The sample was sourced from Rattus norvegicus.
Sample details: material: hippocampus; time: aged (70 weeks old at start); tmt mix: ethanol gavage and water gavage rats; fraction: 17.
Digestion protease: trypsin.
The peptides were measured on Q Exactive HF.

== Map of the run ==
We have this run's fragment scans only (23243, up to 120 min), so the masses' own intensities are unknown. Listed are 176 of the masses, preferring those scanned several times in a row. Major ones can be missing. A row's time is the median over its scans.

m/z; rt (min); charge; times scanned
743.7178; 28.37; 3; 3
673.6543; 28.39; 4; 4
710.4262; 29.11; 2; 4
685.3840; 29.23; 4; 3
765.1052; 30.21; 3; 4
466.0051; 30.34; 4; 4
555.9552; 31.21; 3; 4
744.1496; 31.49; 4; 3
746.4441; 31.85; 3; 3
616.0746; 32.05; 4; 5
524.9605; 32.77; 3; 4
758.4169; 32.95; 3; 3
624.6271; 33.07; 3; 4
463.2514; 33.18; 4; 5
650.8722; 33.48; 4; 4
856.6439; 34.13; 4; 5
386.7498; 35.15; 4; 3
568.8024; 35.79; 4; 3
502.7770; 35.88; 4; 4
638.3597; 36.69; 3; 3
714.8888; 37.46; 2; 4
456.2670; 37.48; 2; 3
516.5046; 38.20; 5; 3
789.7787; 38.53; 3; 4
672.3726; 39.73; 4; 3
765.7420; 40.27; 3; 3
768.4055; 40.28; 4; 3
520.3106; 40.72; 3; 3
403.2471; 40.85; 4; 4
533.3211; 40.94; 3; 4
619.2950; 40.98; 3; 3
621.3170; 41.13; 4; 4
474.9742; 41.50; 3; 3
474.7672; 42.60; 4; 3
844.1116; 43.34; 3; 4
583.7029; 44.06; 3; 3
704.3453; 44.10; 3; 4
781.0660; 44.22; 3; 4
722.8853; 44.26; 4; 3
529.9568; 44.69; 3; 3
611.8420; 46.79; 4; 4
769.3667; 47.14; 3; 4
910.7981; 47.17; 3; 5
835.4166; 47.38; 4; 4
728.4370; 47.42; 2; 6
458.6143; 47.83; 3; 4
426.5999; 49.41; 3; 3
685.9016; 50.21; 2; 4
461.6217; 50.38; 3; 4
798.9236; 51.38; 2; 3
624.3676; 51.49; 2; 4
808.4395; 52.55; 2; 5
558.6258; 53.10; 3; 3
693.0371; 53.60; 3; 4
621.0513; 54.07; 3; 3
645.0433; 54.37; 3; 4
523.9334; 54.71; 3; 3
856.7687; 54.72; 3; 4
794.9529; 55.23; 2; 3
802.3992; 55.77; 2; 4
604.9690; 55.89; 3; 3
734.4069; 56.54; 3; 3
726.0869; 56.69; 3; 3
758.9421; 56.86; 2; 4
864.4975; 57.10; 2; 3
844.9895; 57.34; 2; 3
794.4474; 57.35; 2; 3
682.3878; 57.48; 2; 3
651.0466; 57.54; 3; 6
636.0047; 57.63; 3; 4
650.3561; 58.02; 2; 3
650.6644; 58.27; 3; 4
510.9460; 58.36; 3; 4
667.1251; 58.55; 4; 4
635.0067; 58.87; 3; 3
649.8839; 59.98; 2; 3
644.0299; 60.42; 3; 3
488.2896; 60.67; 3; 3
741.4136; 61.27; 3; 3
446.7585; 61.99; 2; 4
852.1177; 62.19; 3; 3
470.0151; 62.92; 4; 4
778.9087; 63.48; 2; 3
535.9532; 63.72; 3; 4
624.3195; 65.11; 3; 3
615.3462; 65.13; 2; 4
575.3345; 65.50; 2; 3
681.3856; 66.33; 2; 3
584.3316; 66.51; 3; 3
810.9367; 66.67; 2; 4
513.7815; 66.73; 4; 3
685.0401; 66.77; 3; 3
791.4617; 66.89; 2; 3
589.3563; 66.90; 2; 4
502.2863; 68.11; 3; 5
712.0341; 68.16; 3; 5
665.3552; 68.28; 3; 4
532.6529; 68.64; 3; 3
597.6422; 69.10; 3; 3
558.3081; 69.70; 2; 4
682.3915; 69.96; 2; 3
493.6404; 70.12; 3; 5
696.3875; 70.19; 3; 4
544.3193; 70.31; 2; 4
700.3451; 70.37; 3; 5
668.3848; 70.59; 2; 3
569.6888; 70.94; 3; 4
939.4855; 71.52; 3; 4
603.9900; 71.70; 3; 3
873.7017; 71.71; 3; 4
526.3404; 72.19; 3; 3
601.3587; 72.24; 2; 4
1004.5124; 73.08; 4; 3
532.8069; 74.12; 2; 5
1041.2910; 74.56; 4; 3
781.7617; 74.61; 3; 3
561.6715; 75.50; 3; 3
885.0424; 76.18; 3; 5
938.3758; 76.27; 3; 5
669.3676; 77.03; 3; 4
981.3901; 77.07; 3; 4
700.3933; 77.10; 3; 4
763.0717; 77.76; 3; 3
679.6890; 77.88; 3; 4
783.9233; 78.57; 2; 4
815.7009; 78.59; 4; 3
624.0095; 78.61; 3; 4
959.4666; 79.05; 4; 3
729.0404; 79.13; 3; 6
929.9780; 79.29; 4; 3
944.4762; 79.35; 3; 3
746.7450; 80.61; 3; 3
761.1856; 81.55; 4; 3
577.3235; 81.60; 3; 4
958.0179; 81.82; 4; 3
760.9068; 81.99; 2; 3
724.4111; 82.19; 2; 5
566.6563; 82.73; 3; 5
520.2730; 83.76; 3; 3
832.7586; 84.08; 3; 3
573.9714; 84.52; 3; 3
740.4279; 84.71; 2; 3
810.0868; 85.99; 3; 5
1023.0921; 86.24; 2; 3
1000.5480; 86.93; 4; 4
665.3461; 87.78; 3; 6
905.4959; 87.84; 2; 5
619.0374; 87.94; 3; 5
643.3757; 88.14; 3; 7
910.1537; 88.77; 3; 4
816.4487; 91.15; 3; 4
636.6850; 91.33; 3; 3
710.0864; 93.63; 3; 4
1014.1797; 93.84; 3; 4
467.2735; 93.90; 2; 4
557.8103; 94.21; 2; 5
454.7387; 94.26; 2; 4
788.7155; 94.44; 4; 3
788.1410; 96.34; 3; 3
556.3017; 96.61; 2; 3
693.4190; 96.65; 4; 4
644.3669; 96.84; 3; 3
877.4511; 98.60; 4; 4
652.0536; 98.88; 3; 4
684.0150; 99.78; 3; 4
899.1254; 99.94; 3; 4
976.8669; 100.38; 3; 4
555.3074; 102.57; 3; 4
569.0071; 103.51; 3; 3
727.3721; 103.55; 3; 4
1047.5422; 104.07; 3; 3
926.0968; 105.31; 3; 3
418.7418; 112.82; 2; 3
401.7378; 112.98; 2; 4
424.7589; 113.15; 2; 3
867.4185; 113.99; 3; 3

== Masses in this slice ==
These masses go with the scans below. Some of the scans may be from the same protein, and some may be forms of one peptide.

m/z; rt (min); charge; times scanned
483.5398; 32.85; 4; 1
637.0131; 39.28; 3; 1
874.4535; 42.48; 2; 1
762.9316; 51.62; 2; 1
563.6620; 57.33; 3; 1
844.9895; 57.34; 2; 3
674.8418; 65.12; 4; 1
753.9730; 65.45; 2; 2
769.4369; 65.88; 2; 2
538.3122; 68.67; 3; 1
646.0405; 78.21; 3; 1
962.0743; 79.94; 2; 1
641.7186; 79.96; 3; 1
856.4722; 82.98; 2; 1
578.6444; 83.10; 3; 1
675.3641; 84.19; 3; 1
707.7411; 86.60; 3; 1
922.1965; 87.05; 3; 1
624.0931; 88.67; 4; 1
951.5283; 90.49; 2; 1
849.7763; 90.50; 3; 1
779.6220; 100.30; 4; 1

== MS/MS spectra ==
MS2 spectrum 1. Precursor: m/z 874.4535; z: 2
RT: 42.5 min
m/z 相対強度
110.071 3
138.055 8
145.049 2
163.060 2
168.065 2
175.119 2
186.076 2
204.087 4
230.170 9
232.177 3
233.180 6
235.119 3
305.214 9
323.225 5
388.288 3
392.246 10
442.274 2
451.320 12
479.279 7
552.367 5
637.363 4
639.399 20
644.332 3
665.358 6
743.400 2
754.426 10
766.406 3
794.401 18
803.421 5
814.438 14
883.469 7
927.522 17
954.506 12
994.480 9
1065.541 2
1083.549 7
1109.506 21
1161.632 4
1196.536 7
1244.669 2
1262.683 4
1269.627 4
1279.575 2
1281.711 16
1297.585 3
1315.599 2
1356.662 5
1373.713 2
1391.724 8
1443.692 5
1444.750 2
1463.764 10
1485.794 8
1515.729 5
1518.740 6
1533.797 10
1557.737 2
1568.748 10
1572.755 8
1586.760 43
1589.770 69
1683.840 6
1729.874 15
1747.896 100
Assignment: (tmtpro)-SSWEAEDSTK(tmtpro) - 99%
Protein: NADH dehydrogenase [ubiquinone] 1 alpha subcomplex subunit 10, mitochondrial (Ndufa10, Q561S0)
What each peak is: 305.214: intact tag, 392.246: b_1, 451.320: y_1, 479.279: b_2, 552.367: y_2, 637.363: a_3, 639.399: y_3, 665.358: b_3, 754.426: y_4, 766.406: a_4, 794.401: b_4, 883.469: y_5, 954.506: y_6, 994.480: b_6, 1065.541: y_7-H2O, 1083.549: y_7, 1109.506: b_7, 1196.536: b_8, 1269.627: y_8, 1279.575: b_9-H2O, 1297.585: b_9, 1356.662: y_9, 1747.896: precursor

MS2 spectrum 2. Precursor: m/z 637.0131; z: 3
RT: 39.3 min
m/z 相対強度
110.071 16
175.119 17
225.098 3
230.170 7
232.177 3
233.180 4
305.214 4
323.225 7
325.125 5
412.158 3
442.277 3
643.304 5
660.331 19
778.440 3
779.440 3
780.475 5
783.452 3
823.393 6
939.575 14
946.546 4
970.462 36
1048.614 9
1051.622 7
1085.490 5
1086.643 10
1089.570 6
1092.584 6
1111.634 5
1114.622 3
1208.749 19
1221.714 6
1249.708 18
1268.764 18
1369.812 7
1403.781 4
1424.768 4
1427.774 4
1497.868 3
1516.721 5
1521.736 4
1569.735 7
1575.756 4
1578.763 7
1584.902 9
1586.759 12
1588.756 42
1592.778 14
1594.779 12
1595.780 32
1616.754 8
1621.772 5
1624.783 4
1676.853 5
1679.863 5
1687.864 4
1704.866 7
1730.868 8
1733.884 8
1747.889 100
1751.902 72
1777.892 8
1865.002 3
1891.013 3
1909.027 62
Assignment: (tmtpro)-SK(tmtpro)DFYPGTTER - 99%
Protein: NOVA alternative splicing regulator 2 (Nova2, F1M4H5)
What each peak is: 175.119: y_1, 305.214: intact tag, 643.304: y_6-NH3, 660.331: y_6, 823.393: y_7, 939.575: b_3, 970.462: y_8, 1085.490: y_9, 1086.643: b_4, 1221.714: a_5, 1249.708: b_5, 1403.781: b_7, 1909.027: precursor

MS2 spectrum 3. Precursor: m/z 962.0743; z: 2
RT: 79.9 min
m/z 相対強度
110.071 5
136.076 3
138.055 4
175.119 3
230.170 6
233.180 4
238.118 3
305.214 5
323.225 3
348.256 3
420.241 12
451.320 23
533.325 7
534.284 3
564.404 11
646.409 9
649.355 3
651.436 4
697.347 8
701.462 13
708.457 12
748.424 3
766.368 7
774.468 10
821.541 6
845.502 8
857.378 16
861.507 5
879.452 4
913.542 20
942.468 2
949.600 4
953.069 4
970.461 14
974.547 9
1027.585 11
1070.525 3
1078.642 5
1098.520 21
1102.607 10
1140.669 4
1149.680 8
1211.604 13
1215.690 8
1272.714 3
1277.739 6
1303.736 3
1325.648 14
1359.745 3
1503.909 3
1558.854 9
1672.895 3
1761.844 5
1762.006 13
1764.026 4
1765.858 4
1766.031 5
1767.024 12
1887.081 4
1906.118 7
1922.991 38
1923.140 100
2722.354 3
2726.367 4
Assignment: (tmtpro)-DLLQAEQLGSLK(tmtpro) - 99%
Protein: Nuclear pore complex protein Nup133 (Nup133, D3Z8B2)
What each peak is: 305.214: intact tag, 420.241: b_1, 451.320: y_1, 533.325: b_2, 564.404: y_2, 646.409: b_3, 651.436: y_3, 708.457: y_4, 774.468: b_4, 821.541: y_5, 845.502: b_5, 949.600: y_6, 953.069: precursor-H2O(2+), 974.547: b_6, 1078.642: y_7, 1102.607: b_7, 1149.680: y_8, 1215.690: b_8, 1272.714: b_9, 1277.739: y_9, 1359.745: b_10, 1503.909: y_11, 1923.140: precursor

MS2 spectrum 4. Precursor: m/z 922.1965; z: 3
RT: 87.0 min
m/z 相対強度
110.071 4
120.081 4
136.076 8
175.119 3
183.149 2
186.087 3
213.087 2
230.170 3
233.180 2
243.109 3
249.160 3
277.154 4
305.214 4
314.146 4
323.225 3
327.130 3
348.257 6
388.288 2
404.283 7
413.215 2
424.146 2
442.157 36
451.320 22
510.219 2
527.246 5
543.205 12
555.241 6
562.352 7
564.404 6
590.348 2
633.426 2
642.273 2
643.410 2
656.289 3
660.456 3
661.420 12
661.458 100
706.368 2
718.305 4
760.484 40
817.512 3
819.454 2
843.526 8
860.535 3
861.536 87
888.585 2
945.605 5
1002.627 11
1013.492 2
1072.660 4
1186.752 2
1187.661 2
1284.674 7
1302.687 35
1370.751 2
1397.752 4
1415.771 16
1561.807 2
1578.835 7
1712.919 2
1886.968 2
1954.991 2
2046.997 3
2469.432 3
Assignment: (tmtpro)-VGTVVTPDNDIYIAGGQVPLK(tmtpro) - 99%
Protein: Kelch repeat and BTB (POZ) domain containing 2 (Predicted), isoform CRA_a (Kbtbd2, A6K117)
What each peak is: 136.076: Y immonium, 186.087: int GQ, 213.087: int PD, 243.109: int GGQ, 249.160: int IY-CO, 277.154: int IY, 305.214: intact tag, 314.146: int AGGQ, 327.130: int PDN, 404.283: b_1, 442.157: int PDND, 451.320: y_1, 555.241: int PDNDI, 562.352: b_3, 564.404: y_2, 633.426: a_4, 643.410: b_4-H2O, 661.420: b_4, 661.458: y_3, 718.305: int PDNDIY, 760.484: b_5, 843.526: b_6-H2O, 861.536: b_6, 888.585: y_5, 945.605: y_6, 1002.627: y_7, 1186.752: y_9, 1187.661: b_9, 1284.674: b_10-H2O, 1302.687: b_10, 1397.752: b_11-H2O, 1415.771: b_11, 1561.807: b_12-NH3, 1578.835: b_12

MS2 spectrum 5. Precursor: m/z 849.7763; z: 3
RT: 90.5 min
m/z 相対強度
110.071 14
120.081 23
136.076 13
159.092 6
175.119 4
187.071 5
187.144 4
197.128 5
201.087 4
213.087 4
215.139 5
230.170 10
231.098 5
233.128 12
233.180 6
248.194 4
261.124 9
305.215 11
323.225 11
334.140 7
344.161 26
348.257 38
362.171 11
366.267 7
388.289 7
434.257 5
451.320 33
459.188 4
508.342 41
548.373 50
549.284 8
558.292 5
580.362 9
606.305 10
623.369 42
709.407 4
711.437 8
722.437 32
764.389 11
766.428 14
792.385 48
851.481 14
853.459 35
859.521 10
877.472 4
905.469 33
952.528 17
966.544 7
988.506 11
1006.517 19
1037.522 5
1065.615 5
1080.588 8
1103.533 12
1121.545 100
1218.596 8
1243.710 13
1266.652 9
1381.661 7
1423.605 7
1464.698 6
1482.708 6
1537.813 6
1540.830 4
Assignment: (tmtpro)-EDGWLTDPYTLTEVDGK(tmtpro) - 99%
Protein: Beta-Ala-His dipeptidase (Cndp1, Q66HG3)
What each peak is: 136.076: Y immonium, 159.092: W immonium, 187.144: int LT-CO, 197.128: int LT-H2O, 213.087: int DP, 215.139: int LT, 231.098: int TE, 233.128: int PY-CO, 261.124: int PY, 305.215: intact tag, 344.161: int PYT-H2O, 362.171: int PYT, 434.257: b_1, 451.320: y_1, 508.342: y_2, 549.284: b_2, 606.305: b_3, 623.369: y_3, 722.437: y_4, 764.389: a_4, 792.385: b_4, 851.481: y_5, 877.472: a_5, 905.469: b_5, 952.528: y_6, 988.506: b_6-H2O, 1006.517: b_6, 1065.615: y_7, 1103.533: b_7-H2O, 1121.545: b_7, 1218.596: b_8, 1381.661: b_9, 1464.698: b_10-H2O, 1482.708: b_10

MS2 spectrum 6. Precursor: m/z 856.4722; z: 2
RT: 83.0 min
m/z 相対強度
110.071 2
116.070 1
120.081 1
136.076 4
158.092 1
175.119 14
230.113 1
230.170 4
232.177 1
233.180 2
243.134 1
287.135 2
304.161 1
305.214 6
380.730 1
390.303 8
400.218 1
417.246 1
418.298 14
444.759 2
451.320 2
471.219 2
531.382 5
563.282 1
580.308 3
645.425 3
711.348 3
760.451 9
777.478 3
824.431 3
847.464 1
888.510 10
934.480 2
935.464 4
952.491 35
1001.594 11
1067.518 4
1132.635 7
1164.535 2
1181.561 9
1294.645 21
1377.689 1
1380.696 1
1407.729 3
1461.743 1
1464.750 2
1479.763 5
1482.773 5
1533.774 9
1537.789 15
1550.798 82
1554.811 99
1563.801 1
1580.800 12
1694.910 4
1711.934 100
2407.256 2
Assignment: (tmtpro)-ILNDQLMYLER - 99%
Protein: Glutamate carboxypeptidase 2 (Folh1, P70627)
What each peak is: 136.076: Y immonium, 158.092: y_1-NH3, 175.119: y_1, 287.135: y_2-NH3, 304.161: y_2, 305.214: intact tag, 390.303: a_1, 400.218: y_3-NH3, 417.246: y_3, 418.298: b_1, 471.219: int LNDQ, 531.382: b_2, 563.282: y_4-NH3, 580.308: y_4, 645.425: b_3, 711.348: y_5, 760.451: b_4, 824.431: y_6, 847.464: precursor-H2O(2+), 888.510: b_5, 934.480: y_7-H2O, 935.464: y_7-NH3, 952.491: y_7, 1001.594: b_6, 1067.518: y_8, 1132.635: b_7, 1164.535: y_9-NH3, 1181.561: y_9, 1294.645: y_10, 1711.934: precursor

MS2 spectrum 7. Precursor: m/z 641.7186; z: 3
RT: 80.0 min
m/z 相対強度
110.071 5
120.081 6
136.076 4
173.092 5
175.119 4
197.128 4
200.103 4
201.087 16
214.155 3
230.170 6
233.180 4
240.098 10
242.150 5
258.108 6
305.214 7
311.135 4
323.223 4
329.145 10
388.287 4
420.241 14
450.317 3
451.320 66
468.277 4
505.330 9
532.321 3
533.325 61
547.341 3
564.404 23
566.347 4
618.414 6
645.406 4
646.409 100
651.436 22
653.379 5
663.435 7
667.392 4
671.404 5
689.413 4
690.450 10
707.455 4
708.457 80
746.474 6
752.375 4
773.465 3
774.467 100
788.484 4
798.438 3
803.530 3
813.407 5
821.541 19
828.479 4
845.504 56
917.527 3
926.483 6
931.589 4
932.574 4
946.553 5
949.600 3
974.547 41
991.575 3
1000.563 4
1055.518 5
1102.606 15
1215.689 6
The same neutral mass as scan 3, in a different charge state and at about the same time. The peaks in common include scan 3's b_7, b_8, y_1, y_2, y_3, y_4, y_5 and y_6.
Assignment: (tmtpro)-DLLQAEQLGSLK(tmtpro) - 99%
Protein: Nuclear pore complex protein Nup133 (Nup133, D3Z8B2)
What each peak is: 173.092: int AE-CO, 200.103: int QA, 201.087: int AE, 214.155: int LQ-CO, 240.098: int EQ-H2O, 242.150: int LQ, 258.108: int EQ, 305.214: intact tag, 311.135: int QAE-H2O, 329.145: int QAE, 420.241: b_1, 451.320: y_1, 505.330: a_2, 533.325: b_2, 564.404: y_2, 618.414: a_3, 646.409: b_3, 651.436: y_3, 690.450: y_4-H2O, 708.457: y_4, 746.474: a_4, 774.467: b_4, 803.530: y_5-H2O, 821.541: y_5, 828.479: b_5-NH3, 845.504: b_5, 931.589: y_6-H2O, 932.574: y_6-NH3, 946.553: a_6, 949.600: y_6, 974.547: b_6, 1102.606: b_7, 1215.689: b_8

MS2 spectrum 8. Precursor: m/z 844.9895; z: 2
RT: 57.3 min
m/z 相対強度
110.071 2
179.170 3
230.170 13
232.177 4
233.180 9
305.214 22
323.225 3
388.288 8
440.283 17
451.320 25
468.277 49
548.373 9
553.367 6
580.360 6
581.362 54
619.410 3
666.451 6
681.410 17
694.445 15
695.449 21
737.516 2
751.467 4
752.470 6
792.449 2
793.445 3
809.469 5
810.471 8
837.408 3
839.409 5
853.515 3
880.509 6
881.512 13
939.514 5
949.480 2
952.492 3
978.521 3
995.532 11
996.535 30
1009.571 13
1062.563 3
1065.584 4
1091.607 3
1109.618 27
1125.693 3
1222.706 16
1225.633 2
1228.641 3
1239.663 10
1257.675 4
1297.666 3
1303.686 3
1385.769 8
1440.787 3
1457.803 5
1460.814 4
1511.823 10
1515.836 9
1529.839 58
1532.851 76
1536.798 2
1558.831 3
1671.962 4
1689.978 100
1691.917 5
Assignment: (tmtpro)-YLIGEQTEK(tmtpro) - 99%
Protein: Phosphodiesterase (Pde1a, A0A8I5Y792)
What each peak is: 305.214: intact tag, 440.283: a_1, 451.320: y_1, 468.277: b_1, 553.367: a_2, 580.360: y_2, 581.362: b_2, 666.451: a_3, 681.410: y_3, 694.445: b_3, 751.467: b_4, 792.449: y_4-NH3, 809.469: y_4, 880.509: b_5, 995.532: y_6, 1091.607: b_7-H2O, 1109.618: b_7

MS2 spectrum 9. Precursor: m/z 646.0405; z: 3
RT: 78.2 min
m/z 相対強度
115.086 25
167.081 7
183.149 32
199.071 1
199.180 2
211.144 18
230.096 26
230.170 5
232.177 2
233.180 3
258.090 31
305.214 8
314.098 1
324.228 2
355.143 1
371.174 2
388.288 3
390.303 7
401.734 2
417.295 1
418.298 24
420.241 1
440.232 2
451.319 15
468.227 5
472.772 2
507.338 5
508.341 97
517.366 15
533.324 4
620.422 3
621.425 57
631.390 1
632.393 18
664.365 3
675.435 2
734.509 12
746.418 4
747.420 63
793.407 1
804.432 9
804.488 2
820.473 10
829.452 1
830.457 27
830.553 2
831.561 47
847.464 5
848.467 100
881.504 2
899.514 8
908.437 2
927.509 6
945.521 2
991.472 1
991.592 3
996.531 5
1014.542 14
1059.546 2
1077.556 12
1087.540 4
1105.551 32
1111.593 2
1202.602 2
Assignment: (tmtpro)-IVDDTPC(cam)PLLGK(tmtpro) - 99%
Protein: Choline transporter-like protein 2 (Slc44a2, B4F795)
What each peak is: 183.149: int PL-CO, 211.144: int PL, 230.096: int PC(cam)-CO, 258.090: int PC(cam), 305.214: intact tag, 324.228: int PLL, 355.143: int PC(cam)P, 371.174: int C(cam)PL, 390.303: a_1, 418.298: b_1, 451.319: y_1, 468.227: int PC(cam)PL, 508.341: y_2, 517.366: b_2, 621.425: y_3, 632.393: b_3, 734.509: y_4, 747.420: b_4, 820.473: a_5, 830.457: b_5-H2O, 831.561: y_5, 848.467: b_5, 927.509: b_6-H2O, 945.521: b_6, 991.592: y_6, 1077.556: a_7, 1087.540: b_7-H2O, 1105.551: b_7, 1202.602: b_8

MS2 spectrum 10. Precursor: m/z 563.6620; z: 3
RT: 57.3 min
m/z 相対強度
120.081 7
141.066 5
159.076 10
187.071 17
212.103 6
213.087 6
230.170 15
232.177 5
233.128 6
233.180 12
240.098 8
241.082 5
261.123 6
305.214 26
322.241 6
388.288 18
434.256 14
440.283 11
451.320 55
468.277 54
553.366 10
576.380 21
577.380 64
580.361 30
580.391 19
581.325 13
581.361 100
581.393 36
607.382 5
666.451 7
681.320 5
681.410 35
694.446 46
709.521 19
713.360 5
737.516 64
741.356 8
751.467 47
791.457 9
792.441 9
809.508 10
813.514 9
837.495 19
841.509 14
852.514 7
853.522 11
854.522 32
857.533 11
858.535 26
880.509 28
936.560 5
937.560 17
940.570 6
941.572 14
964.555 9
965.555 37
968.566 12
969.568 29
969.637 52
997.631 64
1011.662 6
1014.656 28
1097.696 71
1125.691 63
Same neutral mass as scan 8, in a different charge state and at about the same time. Shared peaks include that scan's b_1, b_2, b_3, b_4, b_5, y_1, y_2 and y_3.
Assignment: (tmtpro)-YLIGEQTEK(tmtpro) - 99%
Protein: Phosphodiesterase (Pde1a, A0A8I5Y792)
What each peak is: 305.214: intact tag, 440.283: a_1, 451.320: y_1, 468.277: b_1, 553.366: a_2, 580.361: y_2, 581.361: b_2, 666.451: a_3, 681.410: y_3, 694.446: b_3, 751.467: b_4, 791.457: y_4-H2O, 792.441: y_4-NH3, 852.514: a_5, 880.509: b_5

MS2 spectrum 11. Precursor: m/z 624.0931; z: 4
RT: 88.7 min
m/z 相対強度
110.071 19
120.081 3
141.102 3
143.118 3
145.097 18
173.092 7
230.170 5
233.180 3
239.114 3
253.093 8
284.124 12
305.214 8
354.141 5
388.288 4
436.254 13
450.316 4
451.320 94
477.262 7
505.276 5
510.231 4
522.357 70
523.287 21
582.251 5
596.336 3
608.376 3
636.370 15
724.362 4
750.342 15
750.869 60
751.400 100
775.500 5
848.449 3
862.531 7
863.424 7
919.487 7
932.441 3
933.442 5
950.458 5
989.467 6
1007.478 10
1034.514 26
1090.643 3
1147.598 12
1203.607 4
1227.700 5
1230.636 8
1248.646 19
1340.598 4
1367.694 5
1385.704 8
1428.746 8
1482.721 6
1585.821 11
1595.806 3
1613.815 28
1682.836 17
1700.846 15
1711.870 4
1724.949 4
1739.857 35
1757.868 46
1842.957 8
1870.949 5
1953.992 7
Assignment: (tmtpro)-MSLDPADLTHDISGLTAK(tmtpro) - 99%
Protein: Neudesin (Nenf, Q6IUR5)
What each peak is: 110.071: H immonium, 145.097: int TA-CO, 173.092: int TA, 239.114: int TH, 253.093: int HD, 284.124: int DPA, 305.214: intact tag, 354.141: int THD, 436.254: b_1, 451.320: y_1, 505.276: b_2-H2O, 522.357: y_2, 523.287: b_2, 608.376: a_3, 636.370: b_3, 750.869: b_11(2+), 751.400: b_4, 775.500: y_5-H2O, 848.449: b_5, 862.531: y_6-H2O, 919.487: b_6, 1034.514: b_7, 1090.643: y_8-H2O, 1147.598: b_8, 1227.700: y_9-H2O, 1230.636: b_9-H2O, 1248.646: b_9, 1367.694: b_10-H2O, 1385.704: b_10, 1482.721: b_11-H2O, 1585.821: a_12, 1595.806: b_12-H2O, 1613.815: b_12, 1682.836: b_13-H2O, 1700.846: b_13, 1724.949: y_14-H2O, 1739.857: b_14-H2O, 1757.868: b_14, 1842.957: a_15, 1870.949: b_15, 1953.992: b_16-H2O

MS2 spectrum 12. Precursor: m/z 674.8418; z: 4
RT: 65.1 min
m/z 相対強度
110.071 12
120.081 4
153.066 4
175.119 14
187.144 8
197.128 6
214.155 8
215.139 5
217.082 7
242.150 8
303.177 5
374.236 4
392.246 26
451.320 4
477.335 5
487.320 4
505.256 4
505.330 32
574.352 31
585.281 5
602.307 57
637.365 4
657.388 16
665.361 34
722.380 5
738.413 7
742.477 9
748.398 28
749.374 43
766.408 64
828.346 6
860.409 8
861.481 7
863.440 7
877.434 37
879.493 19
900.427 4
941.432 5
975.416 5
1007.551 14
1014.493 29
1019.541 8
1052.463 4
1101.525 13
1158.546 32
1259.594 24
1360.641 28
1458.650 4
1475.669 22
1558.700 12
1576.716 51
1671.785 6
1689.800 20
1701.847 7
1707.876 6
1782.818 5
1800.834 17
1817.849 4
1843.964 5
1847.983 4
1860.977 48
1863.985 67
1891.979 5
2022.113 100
Assignment: (tmtpro)-SIC(cam)TLQITDTTGSHQFPAMQR - 99%
Protein: DIRAS family GTPase 2 (Diras2, A0A8I5ZKR8)
What each peak is: 110.071: H immonium, 120.081: F immonium, 175.119: y_1, 187.144: int TL-CO, 197.128: int TL-H2O, 214.155: int LQ-CO, 215.139: int TL, 217.082: int TD, 242.150: int LQ, 303.177: y_2, 392.246: b_1, 477.335: a_2, 487.320: b_2-H2O, 505.256: y_4, 505.330: b_2, 585.281: y_5-NH3, 602.307: y_5, 637.365: a_3, 665.361: b_3, 738.413: a_4, 748.398: b_4-H2O, 749.374: y_6, 766.408: b_4, 860.409: y_7-NH3, 861.481: b_5-H2O, 877.434: y_7, 879.493: b_5, 900.427: y_16-H2O(2+), 1007.551: b_6, 1014.493: y_8, 1101.525: y_9, 1158.546: y_10, 1259.594: y_11, 1360.641: y_12, 1458.650: y_13-NH3, 1475.669: y_13, 1558.700: y_14-H2O, 1576.716: y_14, 1671.785: y_15-H2O, 1689.800: y_15, 1800.834: y_16-NH3, 1817.849: y_16

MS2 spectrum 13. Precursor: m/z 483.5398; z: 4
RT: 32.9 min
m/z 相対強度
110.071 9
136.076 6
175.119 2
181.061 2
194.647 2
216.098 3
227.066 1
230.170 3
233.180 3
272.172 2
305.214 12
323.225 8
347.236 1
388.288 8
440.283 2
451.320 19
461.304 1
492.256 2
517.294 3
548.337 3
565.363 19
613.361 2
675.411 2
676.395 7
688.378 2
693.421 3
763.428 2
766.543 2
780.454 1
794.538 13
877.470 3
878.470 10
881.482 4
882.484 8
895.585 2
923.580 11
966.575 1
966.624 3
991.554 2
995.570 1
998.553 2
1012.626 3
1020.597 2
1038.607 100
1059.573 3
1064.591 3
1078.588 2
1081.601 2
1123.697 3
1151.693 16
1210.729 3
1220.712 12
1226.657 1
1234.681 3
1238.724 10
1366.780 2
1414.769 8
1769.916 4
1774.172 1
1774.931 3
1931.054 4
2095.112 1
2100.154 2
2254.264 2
Assignment: (tmtpro)-GK(tmtpro)EDISQNK(tmtpro) - 99%
Protein: Oxysterol-binding protein (Osbpl8, A0A0G2JXN8)
What each peak is: 216.098: int SQ, 305.214: intact tag, 451.320: y_1, 548.337: y_2-NH3, 565.363: y_2, 675.411: y_3-H2O, 676.395: y_3-NH3, 693.421: y_3, 763.428: y_4-NH3, 766.543: a_2, 780.454: y_4, 794.538: b_2, 895.585: a_3, 923.580: b_3, 1020.597: b_4-H2O, 1038.607: b_4, 1123.697: a_5, 1151.693: b_5, 1210.729: a_6, 1220.712: b_6-H2O, 1238.724: b_6, 1366.780: b_7

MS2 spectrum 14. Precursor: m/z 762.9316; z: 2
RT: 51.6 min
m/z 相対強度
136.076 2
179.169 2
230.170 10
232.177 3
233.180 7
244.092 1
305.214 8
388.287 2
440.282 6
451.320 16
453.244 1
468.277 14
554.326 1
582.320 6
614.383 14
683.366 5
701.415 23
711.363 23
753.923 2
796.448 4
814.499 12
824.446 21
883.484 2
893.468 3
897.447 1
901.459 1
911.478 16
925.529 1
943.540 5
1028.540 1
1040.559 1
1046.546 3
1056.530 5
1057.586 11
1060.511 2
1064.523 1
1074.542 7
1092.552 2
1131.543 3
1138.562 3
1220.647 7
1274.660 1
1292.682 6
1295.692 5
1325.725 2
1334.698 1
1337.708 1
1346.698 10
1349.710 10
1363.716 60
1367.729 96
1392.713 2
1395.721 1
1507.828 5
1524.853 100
Assignment: (tmtpro)-YNELSYK(tmtpro) - 99%
Protein: COP9 signalosome complex subunit 4 (Cops4, Q68FS2)
What each peak is: 136.076: Y immonium, 305.214: intact tag, 440.282: a_1, 451.320: y_1, 468.277: b_1, 554.326: a_2, 582.320: b_2, 614.383: y_2, 683.366: a_3, 701.415: y_3, 711.363: b_3, 753.923: precursor-H2O(2+), 796.448: a_4, 814.499: y_4, 824.446: b_4, 883.484: a_5, 893.468: b_5-H2O, 911.478: b_5, 925.529: y_5-H2O, 943.540: y_5, 1040.559: y_6-NH3, 1046.546: a_6, 1056.530: b_6-H2O, 1057.586: y_6, 1074.542: b_6, 1524.853: precursor

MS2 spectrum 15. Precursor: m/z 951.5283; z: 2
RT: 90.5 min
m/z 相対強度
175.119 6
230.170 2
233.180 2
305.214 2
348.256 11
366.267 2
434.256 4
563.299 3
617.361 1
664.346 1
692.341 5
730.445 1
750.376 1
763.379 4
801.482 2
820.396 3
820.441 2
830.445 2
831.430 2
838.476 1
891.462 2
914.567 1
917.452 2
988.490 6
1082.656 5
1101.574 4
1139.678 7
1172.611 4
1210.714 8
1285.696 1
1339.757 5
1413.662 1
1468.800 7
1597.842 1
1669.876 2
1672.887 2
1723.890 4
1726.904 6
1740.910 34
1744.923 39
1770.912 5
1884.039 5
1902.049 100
Assignment: (tmtpro)-EEEAGPALALSLIER - 99%
Protein: 1-phosphatidylinositol 4,5-bisphosphate phosphodiesterase delta-1 (Plcd1, P10688)
What each peak is: 175.119: y_1, 305.214: intact tag, 434.256: b_1, 563.299: b_2, 617.361: y_5, 664.346: a_3, 692.341: b_3, 730.445: y_6, 763.379: b_4, 801.482: y_7, 820.396: b_5, 914.567: y_8, 917.452: b_6, 988.490: b_7, 1082.656: y_10, 1101.574: b_8, 1139.678: y_11, 1172.611: b_9, 1210.714: y_12, 1285.696: b_10, 1339.757: y_13, 1468.800: y_14, 1902.049: precursor

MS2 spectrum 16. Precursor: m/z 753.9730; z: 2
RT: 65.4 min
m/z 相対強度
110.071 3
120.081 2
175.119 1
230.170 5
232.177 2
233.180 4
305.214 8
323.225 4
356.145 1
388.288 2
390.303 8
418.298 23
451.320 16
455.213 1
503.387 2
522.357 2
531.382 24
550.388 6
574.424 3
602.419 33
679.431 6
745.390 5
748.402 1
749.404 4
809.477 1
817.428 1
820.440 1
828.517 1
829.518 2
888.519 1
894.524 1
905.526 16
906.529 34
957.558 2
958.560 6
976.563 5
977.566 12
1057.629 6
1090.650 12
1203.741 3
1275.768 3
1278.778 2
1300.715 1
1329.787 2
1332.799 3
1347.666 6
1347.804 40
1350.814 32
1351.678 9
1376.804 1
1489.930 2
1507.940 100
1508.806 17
Assignment: (tmtpro)-LLAPEEVK(tmtpro) - 99%
Protein: Potassium channel tetramerization domain containing 16 (Kctd16, A0ABK0M5I7)
What each peak is: 305.214: intact tag, 356.145: int PEE, 390.303: a_1, 418.298: b_1, 451.320: y_1, 455.213: int PEEV, 503.387: a_2, 531.382: b_2, 550.388: y_2, 574.424: a_3, 602.419: b_3, 679.431: y_3, 828.517: b_5, 905.526: y_5, 957.558: b_6, 958.560: y_6-H2O, 976.563: y_6

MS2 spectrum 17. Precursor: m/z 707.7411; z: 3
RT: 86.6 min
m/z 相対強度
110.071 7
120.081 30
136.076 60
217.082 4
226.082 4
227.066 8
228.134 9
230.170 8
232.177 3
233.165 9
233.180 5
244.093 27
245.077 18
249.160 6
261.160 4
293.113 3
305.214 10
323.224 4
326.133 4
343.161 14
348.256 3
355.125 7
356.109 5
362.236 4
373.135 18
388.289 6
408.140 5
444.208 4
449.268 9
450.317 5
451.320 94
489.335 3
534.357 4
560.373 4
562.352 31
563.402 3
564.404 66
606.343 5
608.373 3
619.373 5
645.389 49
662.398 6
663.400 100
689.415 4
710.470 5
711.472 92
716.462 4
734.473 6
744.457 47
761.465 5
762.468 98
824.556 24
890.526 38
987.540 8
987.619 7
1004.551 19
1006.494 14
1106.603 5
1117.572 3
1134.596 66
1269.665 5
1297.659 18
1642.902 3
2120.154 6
Assignment: (tmtpro)-GSLTVQDEYIFLK(tmtpro) - 99%
Protein: Sortilin-related VPS10 domain containing receptor 2 (Sorcs2, D3ZW09)
What each peak is: 120.081: F immonium, 136.076: Y immonium, 217.082: int DE-CO, 227.066: int DE-H2O, 228.134: int VQ, 233.165: int IF-CO, 244.093: int QD, 245.077: int DE, 261.160: int IF, 293.113: int EY, 305.214: intact tag, 343.161: int VQD, 355.125: int QDE-H2O, 362.236: b_1, 373.135: int QDE, 408.140: int DEY, 444.208: int TVQD, 449.268: b_2, 451.320: y_1, 534.357: a_3, 562.352: b_3, 564.404: y_2, 645.389: b_4-H2O, 663.400: b_4, 711.472: y_3, 734.473: a_5, 744.457: b_5-H2O, 762.468: b_5, 824.556: y_4, 890.526: b_6, 987.540: b_7-H2O, 987.619: y_5, 1106.603: a_8, 1117.572: b_8-NH3, 1134.596: b_8, 1269.665: a_9, 1297.659: b_9

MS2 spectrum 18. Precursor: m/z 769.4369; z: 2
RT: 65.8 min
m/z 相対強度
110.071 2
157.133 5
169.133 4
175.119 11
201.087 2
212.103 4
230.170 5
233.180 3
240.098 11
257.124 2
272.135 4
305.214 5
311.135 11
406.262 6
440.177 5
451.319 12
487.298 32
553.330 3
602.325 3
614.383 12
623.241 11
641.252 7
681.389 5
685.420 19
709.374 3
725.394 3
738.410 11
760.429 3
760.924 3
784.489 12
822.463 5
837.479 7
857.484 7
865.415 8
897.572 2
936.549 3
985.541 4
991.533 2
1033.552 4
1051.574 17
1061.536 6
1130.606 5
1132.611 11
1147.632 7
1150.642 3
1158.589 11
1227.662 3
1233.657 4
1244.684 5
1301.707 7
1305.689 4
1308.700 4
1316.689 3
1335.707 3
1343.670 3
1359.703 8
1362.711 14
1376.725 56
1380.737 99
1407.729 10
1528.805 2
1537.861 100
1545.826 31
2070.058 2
Assignment: (tmtpro)-TFQGVVDVVNR - 99%
Protein: Ribosome-releasing factor 2, mitochondrial (Gfm2, Q5BJP6)
What each peak is: 175.119: y_1, 272.135: y_2-NH3, 305.214: intact tag, 406.262: b_1, 487.298: y_4, 553.330: b_2, 602.325: y_5, 681.389: b_3, 738.410: b_4, 760.429: precursor-H2O(2+), 760.924: precursor-NH3(2+), 837.479: b_5, 857.484: y_8, 936.549: b_6, 985.541: y_9, 1051.574: b_7, 1132.611: y_10, 1150.642: b_8, 1537.861: precursor

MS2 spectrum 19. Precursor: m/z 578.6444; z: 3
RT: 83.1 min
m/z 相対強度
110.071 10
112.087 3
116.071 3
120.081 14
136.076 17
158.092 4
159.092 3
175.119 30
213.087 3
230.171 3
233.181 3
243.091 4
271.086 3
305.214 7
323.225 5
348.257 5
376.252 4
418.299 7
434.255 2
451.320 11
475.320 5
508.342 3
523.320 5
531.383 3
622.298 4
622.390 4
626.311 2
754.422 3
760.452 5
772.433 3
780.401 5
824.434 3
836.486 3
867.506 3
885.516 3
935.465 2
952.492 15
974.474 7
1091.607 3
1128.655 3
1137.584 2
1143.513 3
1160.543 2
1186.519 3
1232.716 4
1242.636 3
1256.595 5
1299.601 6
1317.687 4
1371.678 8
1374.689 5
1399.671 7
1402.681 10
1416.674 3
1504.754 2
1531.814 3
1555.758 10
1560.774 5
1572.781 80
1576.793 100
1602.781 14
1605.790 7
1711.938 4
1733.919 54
Compared with scan 6, this peptide measures about 21.98 Da heavier. Shared peaks include that scan's b_1, b_2, y_1, y_6 and y_7.
Assignment: (tmtpro)-ILNDQLMYLER, carrying a sodium ion in place of a proton (+21.982 Da) at an undetermined site - 90%
Protein: Glutamate carboxypeptidase 2 (Folh1, P70627)
What each peak is: 112.087: R-NH3 immonium, 136.076: Y immonium, 158.092: y_1-NH3, 175.119: y_1, 305.214: intact tag, 418.299: b_1, 531.383: b_2, 824.434: y_6, 935.465: y_7-NH3, 952.492: y_7, 1137.584: b_7-NH3, 1186.519: y_9-NH3, 1299.601: y_10-NH3, 1317.687: b_8, 1733.919: precursor

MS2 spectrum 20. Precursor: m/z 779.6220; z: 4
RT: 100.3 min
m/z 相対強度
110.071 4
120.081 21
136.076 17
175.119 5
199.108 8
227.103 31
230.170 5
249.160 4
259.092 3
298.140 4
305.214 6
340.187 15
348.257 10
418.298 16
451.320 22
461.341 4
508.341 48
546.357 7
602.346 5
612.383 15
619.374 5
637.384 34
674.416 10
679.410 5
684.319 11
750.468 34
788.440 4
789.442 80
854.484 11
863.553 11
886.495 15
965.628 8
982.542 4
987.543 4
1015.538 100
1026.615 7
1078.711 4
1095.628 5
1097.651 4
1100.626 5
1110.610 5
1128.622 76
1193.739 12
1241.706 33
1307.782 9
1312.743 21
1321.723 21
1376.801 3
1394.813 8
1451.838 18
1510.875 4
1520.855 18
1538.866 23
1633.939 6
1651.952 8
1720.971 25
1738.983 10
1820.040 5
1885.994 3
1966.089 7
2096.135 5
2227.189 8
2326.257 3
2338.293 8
Assignment: no peptide assigned

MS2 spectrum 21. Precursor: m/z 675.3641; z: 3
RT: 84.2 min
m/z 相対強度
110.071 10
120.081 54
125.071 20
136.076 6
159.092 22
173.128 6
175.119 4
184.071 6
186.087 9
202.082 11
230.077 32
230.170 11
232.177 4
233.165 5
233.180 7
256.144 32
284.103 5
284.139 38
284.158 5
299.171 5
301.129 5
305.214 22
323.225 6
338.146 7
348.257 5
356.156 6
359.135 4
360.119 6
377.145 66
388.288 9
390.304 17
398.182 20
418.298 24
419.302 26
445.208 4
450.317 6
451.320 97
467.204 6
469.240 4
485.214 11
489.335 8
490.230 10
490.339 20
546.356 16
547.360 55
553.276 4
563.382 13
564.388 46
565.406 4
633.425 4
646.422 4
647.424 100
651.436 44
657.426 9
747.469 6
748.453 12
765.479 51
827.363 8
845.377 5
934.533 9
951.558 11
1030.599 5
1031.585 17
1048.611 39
Assignment: NDFIGQSTIPWNSLK(tmtpro) - 99%
Protein: 1-phosphatidylinositol 4,5-bisphosphate phosphodiesterase delta-1 (Plcd1, P10688)
What each peak is: 120.081: F immonium, 159.092: W immonium, 186.087: int GQ, 202.082: a_2, 230.077: b_2, 256.144: int PW-CO, 284.139: int PW, 299.171: int IGQ, 301.129: int WN, 305.214: intact tag, 359.135: b_3-H2O, 360.119: b_3-NH3, 377.145: b_3, 398.182: int PWN, 451.320: y_1, 485.214: int PWNS, 490.230: b_4, 633.425: y_3-H2O, 651.436: y_3, 747.469: y_4-H2O, 748.453: y_4-NH3, 765.479: y_4, 845.377: b_8-H2O, 934.533: y_5-NH3, 951.558: y_5, 1030.599: y_6-H2O, 1031.585: y_6-NH3, 1048.611: y_6

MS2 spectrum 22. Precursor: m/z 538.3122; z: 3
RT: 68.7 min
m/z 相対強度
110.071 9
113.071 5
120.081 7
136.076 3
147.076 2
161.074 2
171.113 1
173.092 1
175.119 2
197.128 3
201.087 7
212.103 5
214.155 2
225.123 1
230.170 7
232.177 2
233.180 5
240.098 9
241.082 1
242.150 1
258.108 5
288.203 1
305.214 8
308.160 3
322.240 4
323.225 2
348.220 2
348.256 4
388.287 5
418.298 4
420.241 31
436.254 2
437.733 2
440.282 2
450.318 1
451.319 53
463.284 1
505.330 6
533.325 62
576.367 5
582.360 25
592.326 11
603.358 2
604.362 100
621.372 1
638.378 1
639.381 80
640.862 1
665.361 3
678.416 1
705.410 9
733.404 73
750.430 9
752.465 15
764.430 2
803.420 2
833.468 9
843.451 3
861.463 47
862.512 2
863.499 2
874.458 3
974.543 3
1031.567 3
Assignment: (tmtpro)-DIAEQLGMK(tmtpro) - 99%
Protein: NADH dehydrogenase [ubiquinone] 1 alpha subcomplex subunit 10, mitochondrial (Ndufa10, Q561S0)
What each peak is: 171.113: int LG, 173.092: int AE-CO, 201.087: int AE, 214.155: int QL-CO, 240.098: int EQ-H2O, 242.150: int QL, 258.108: int EQ, 305.214: intact tag, 420.241: b_1, 451.319: y_1, 505.330: a_2, 533.325: b_2, 576.367: a_3, 582.360: y_2, 604.362: b_3, 621.372: y_3-H2O, 639.381: y_3, 705.410: a_4, 733.404: b_4, 752.465: y_4, 833.468: a_5, 843.451: b_5-H2O, 861.463: b_5, 863.499: y_5-NH3, 974.543: b_6, 1031.567: b_7

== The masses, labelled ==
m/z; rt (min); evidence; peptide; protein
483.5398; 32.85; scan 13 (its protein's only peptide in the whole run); (tmtpro)-GK(tmtpro)EDISQNK(tmtpro); Osbpl8 (rests on one peptide)
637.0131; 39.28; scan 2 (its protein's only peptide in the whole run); (tmtpro)-SK(tmtpro)DFYPGTTER; Nova2 (rests on one peptide)
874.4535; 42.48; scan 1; (tmtpro)-SSWEAEDSTK(tmtpro); Ndufa10
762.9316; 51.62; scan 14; (tmtpro)-YNELSYK(tmtpro); Cops4
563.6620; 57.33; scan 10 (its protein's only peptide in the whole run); (tmtpro)-YLIGEQTEK(tmtpro); Pde1a (rests on one peptide)
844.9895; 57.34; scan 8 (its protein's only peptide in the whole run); (tmtpro)-YLIGEQTEK(tmtpro); Pde1a (rests on one peptide)
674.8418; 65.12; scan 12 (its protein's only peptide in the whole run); (tmtpro)-SIC(cam)TLQITDTTGSHQFPAMQR; Diras2 (rests on one peptide)
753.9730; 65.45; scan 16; (tmtpro)-LLAPEEVK(tmtpro); Kctd16
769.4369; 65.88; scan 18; (tmtpro)-TFQGVVDVVNR; Gfm2
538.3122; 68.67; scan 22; (tmtpro)-DIAEQLGMK(tmtpro); Ndufa10
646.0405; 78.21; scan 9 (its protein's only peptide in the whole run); (tmtpro)-IVDDTPC(cam)PLLGK(tmtpro); Slc44a2 (rests on one peptide)
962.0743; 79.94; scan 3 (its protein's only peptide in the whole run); (tmtpro)-DLLQAEQLGSLK(tmtpro); Nup133 (rests on one peptide)
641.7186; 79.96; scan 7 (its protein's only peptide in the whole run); (tmtpro)-DLLQAEQLGSLK(tmtpro); Nup133 (rests on one peptide)
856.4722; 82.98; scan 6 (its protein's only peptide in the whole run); (tmtpro)-ILNDQLMYLER; Folh1 (rests on one peptide)
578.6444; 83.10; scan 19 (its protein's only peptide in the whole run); (tmtpro)-ILNDQLMYLER with a sodium ion in place of a proton (+21.982 Da) (unlocalised); Folh1 (rests on one peptide)
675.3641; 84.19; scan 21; NDFIGQSTIPWNSLK(tmtpro); Plcd1
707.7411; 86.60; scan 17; (tmtpro)-GSLTVQDEYIFLK(tmtpro); Sorcs2
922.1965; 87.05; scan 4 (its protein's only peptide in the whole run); (tmtpro)-VGTVVTPDNDIYIAGGQVPLK(tmtpro); Kbtbd2 (rests on one peptide)
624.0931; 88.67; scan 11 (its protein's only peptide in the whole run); (tmtpro)-MSLDPADLTHDISGLTAK(tmtpro); Nenf (rests on one peptide)
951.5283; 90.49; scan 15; (tmtpro)-EEEAGPALALSLIER; Plcd1
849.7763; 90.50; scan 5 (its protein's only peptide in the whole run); (tmtpro)-EDGWLTDPYTLTEVDGK(tmtpro); Cndp1 (rests on one peptide)
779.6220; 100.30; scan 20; not assigned; -

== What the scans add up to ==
- Scans 1 and 22: 2 peptides of NADH dehydrogenase [ubiquinone] 1 alpha subcomplex subunit 10, mitochondrial (Ndufa10, Q561S0). These scans cover residues 76-84 and 259-268 of its 355 residues.
- Scans 15 and 21: 2 peptides of 1-phosphatidylinositol 4,5-bisphosphate phosphodiesterase delta-1 (Plcd1, P10688). These scans cover residues 243-257 and 713-727 of its 756 residues.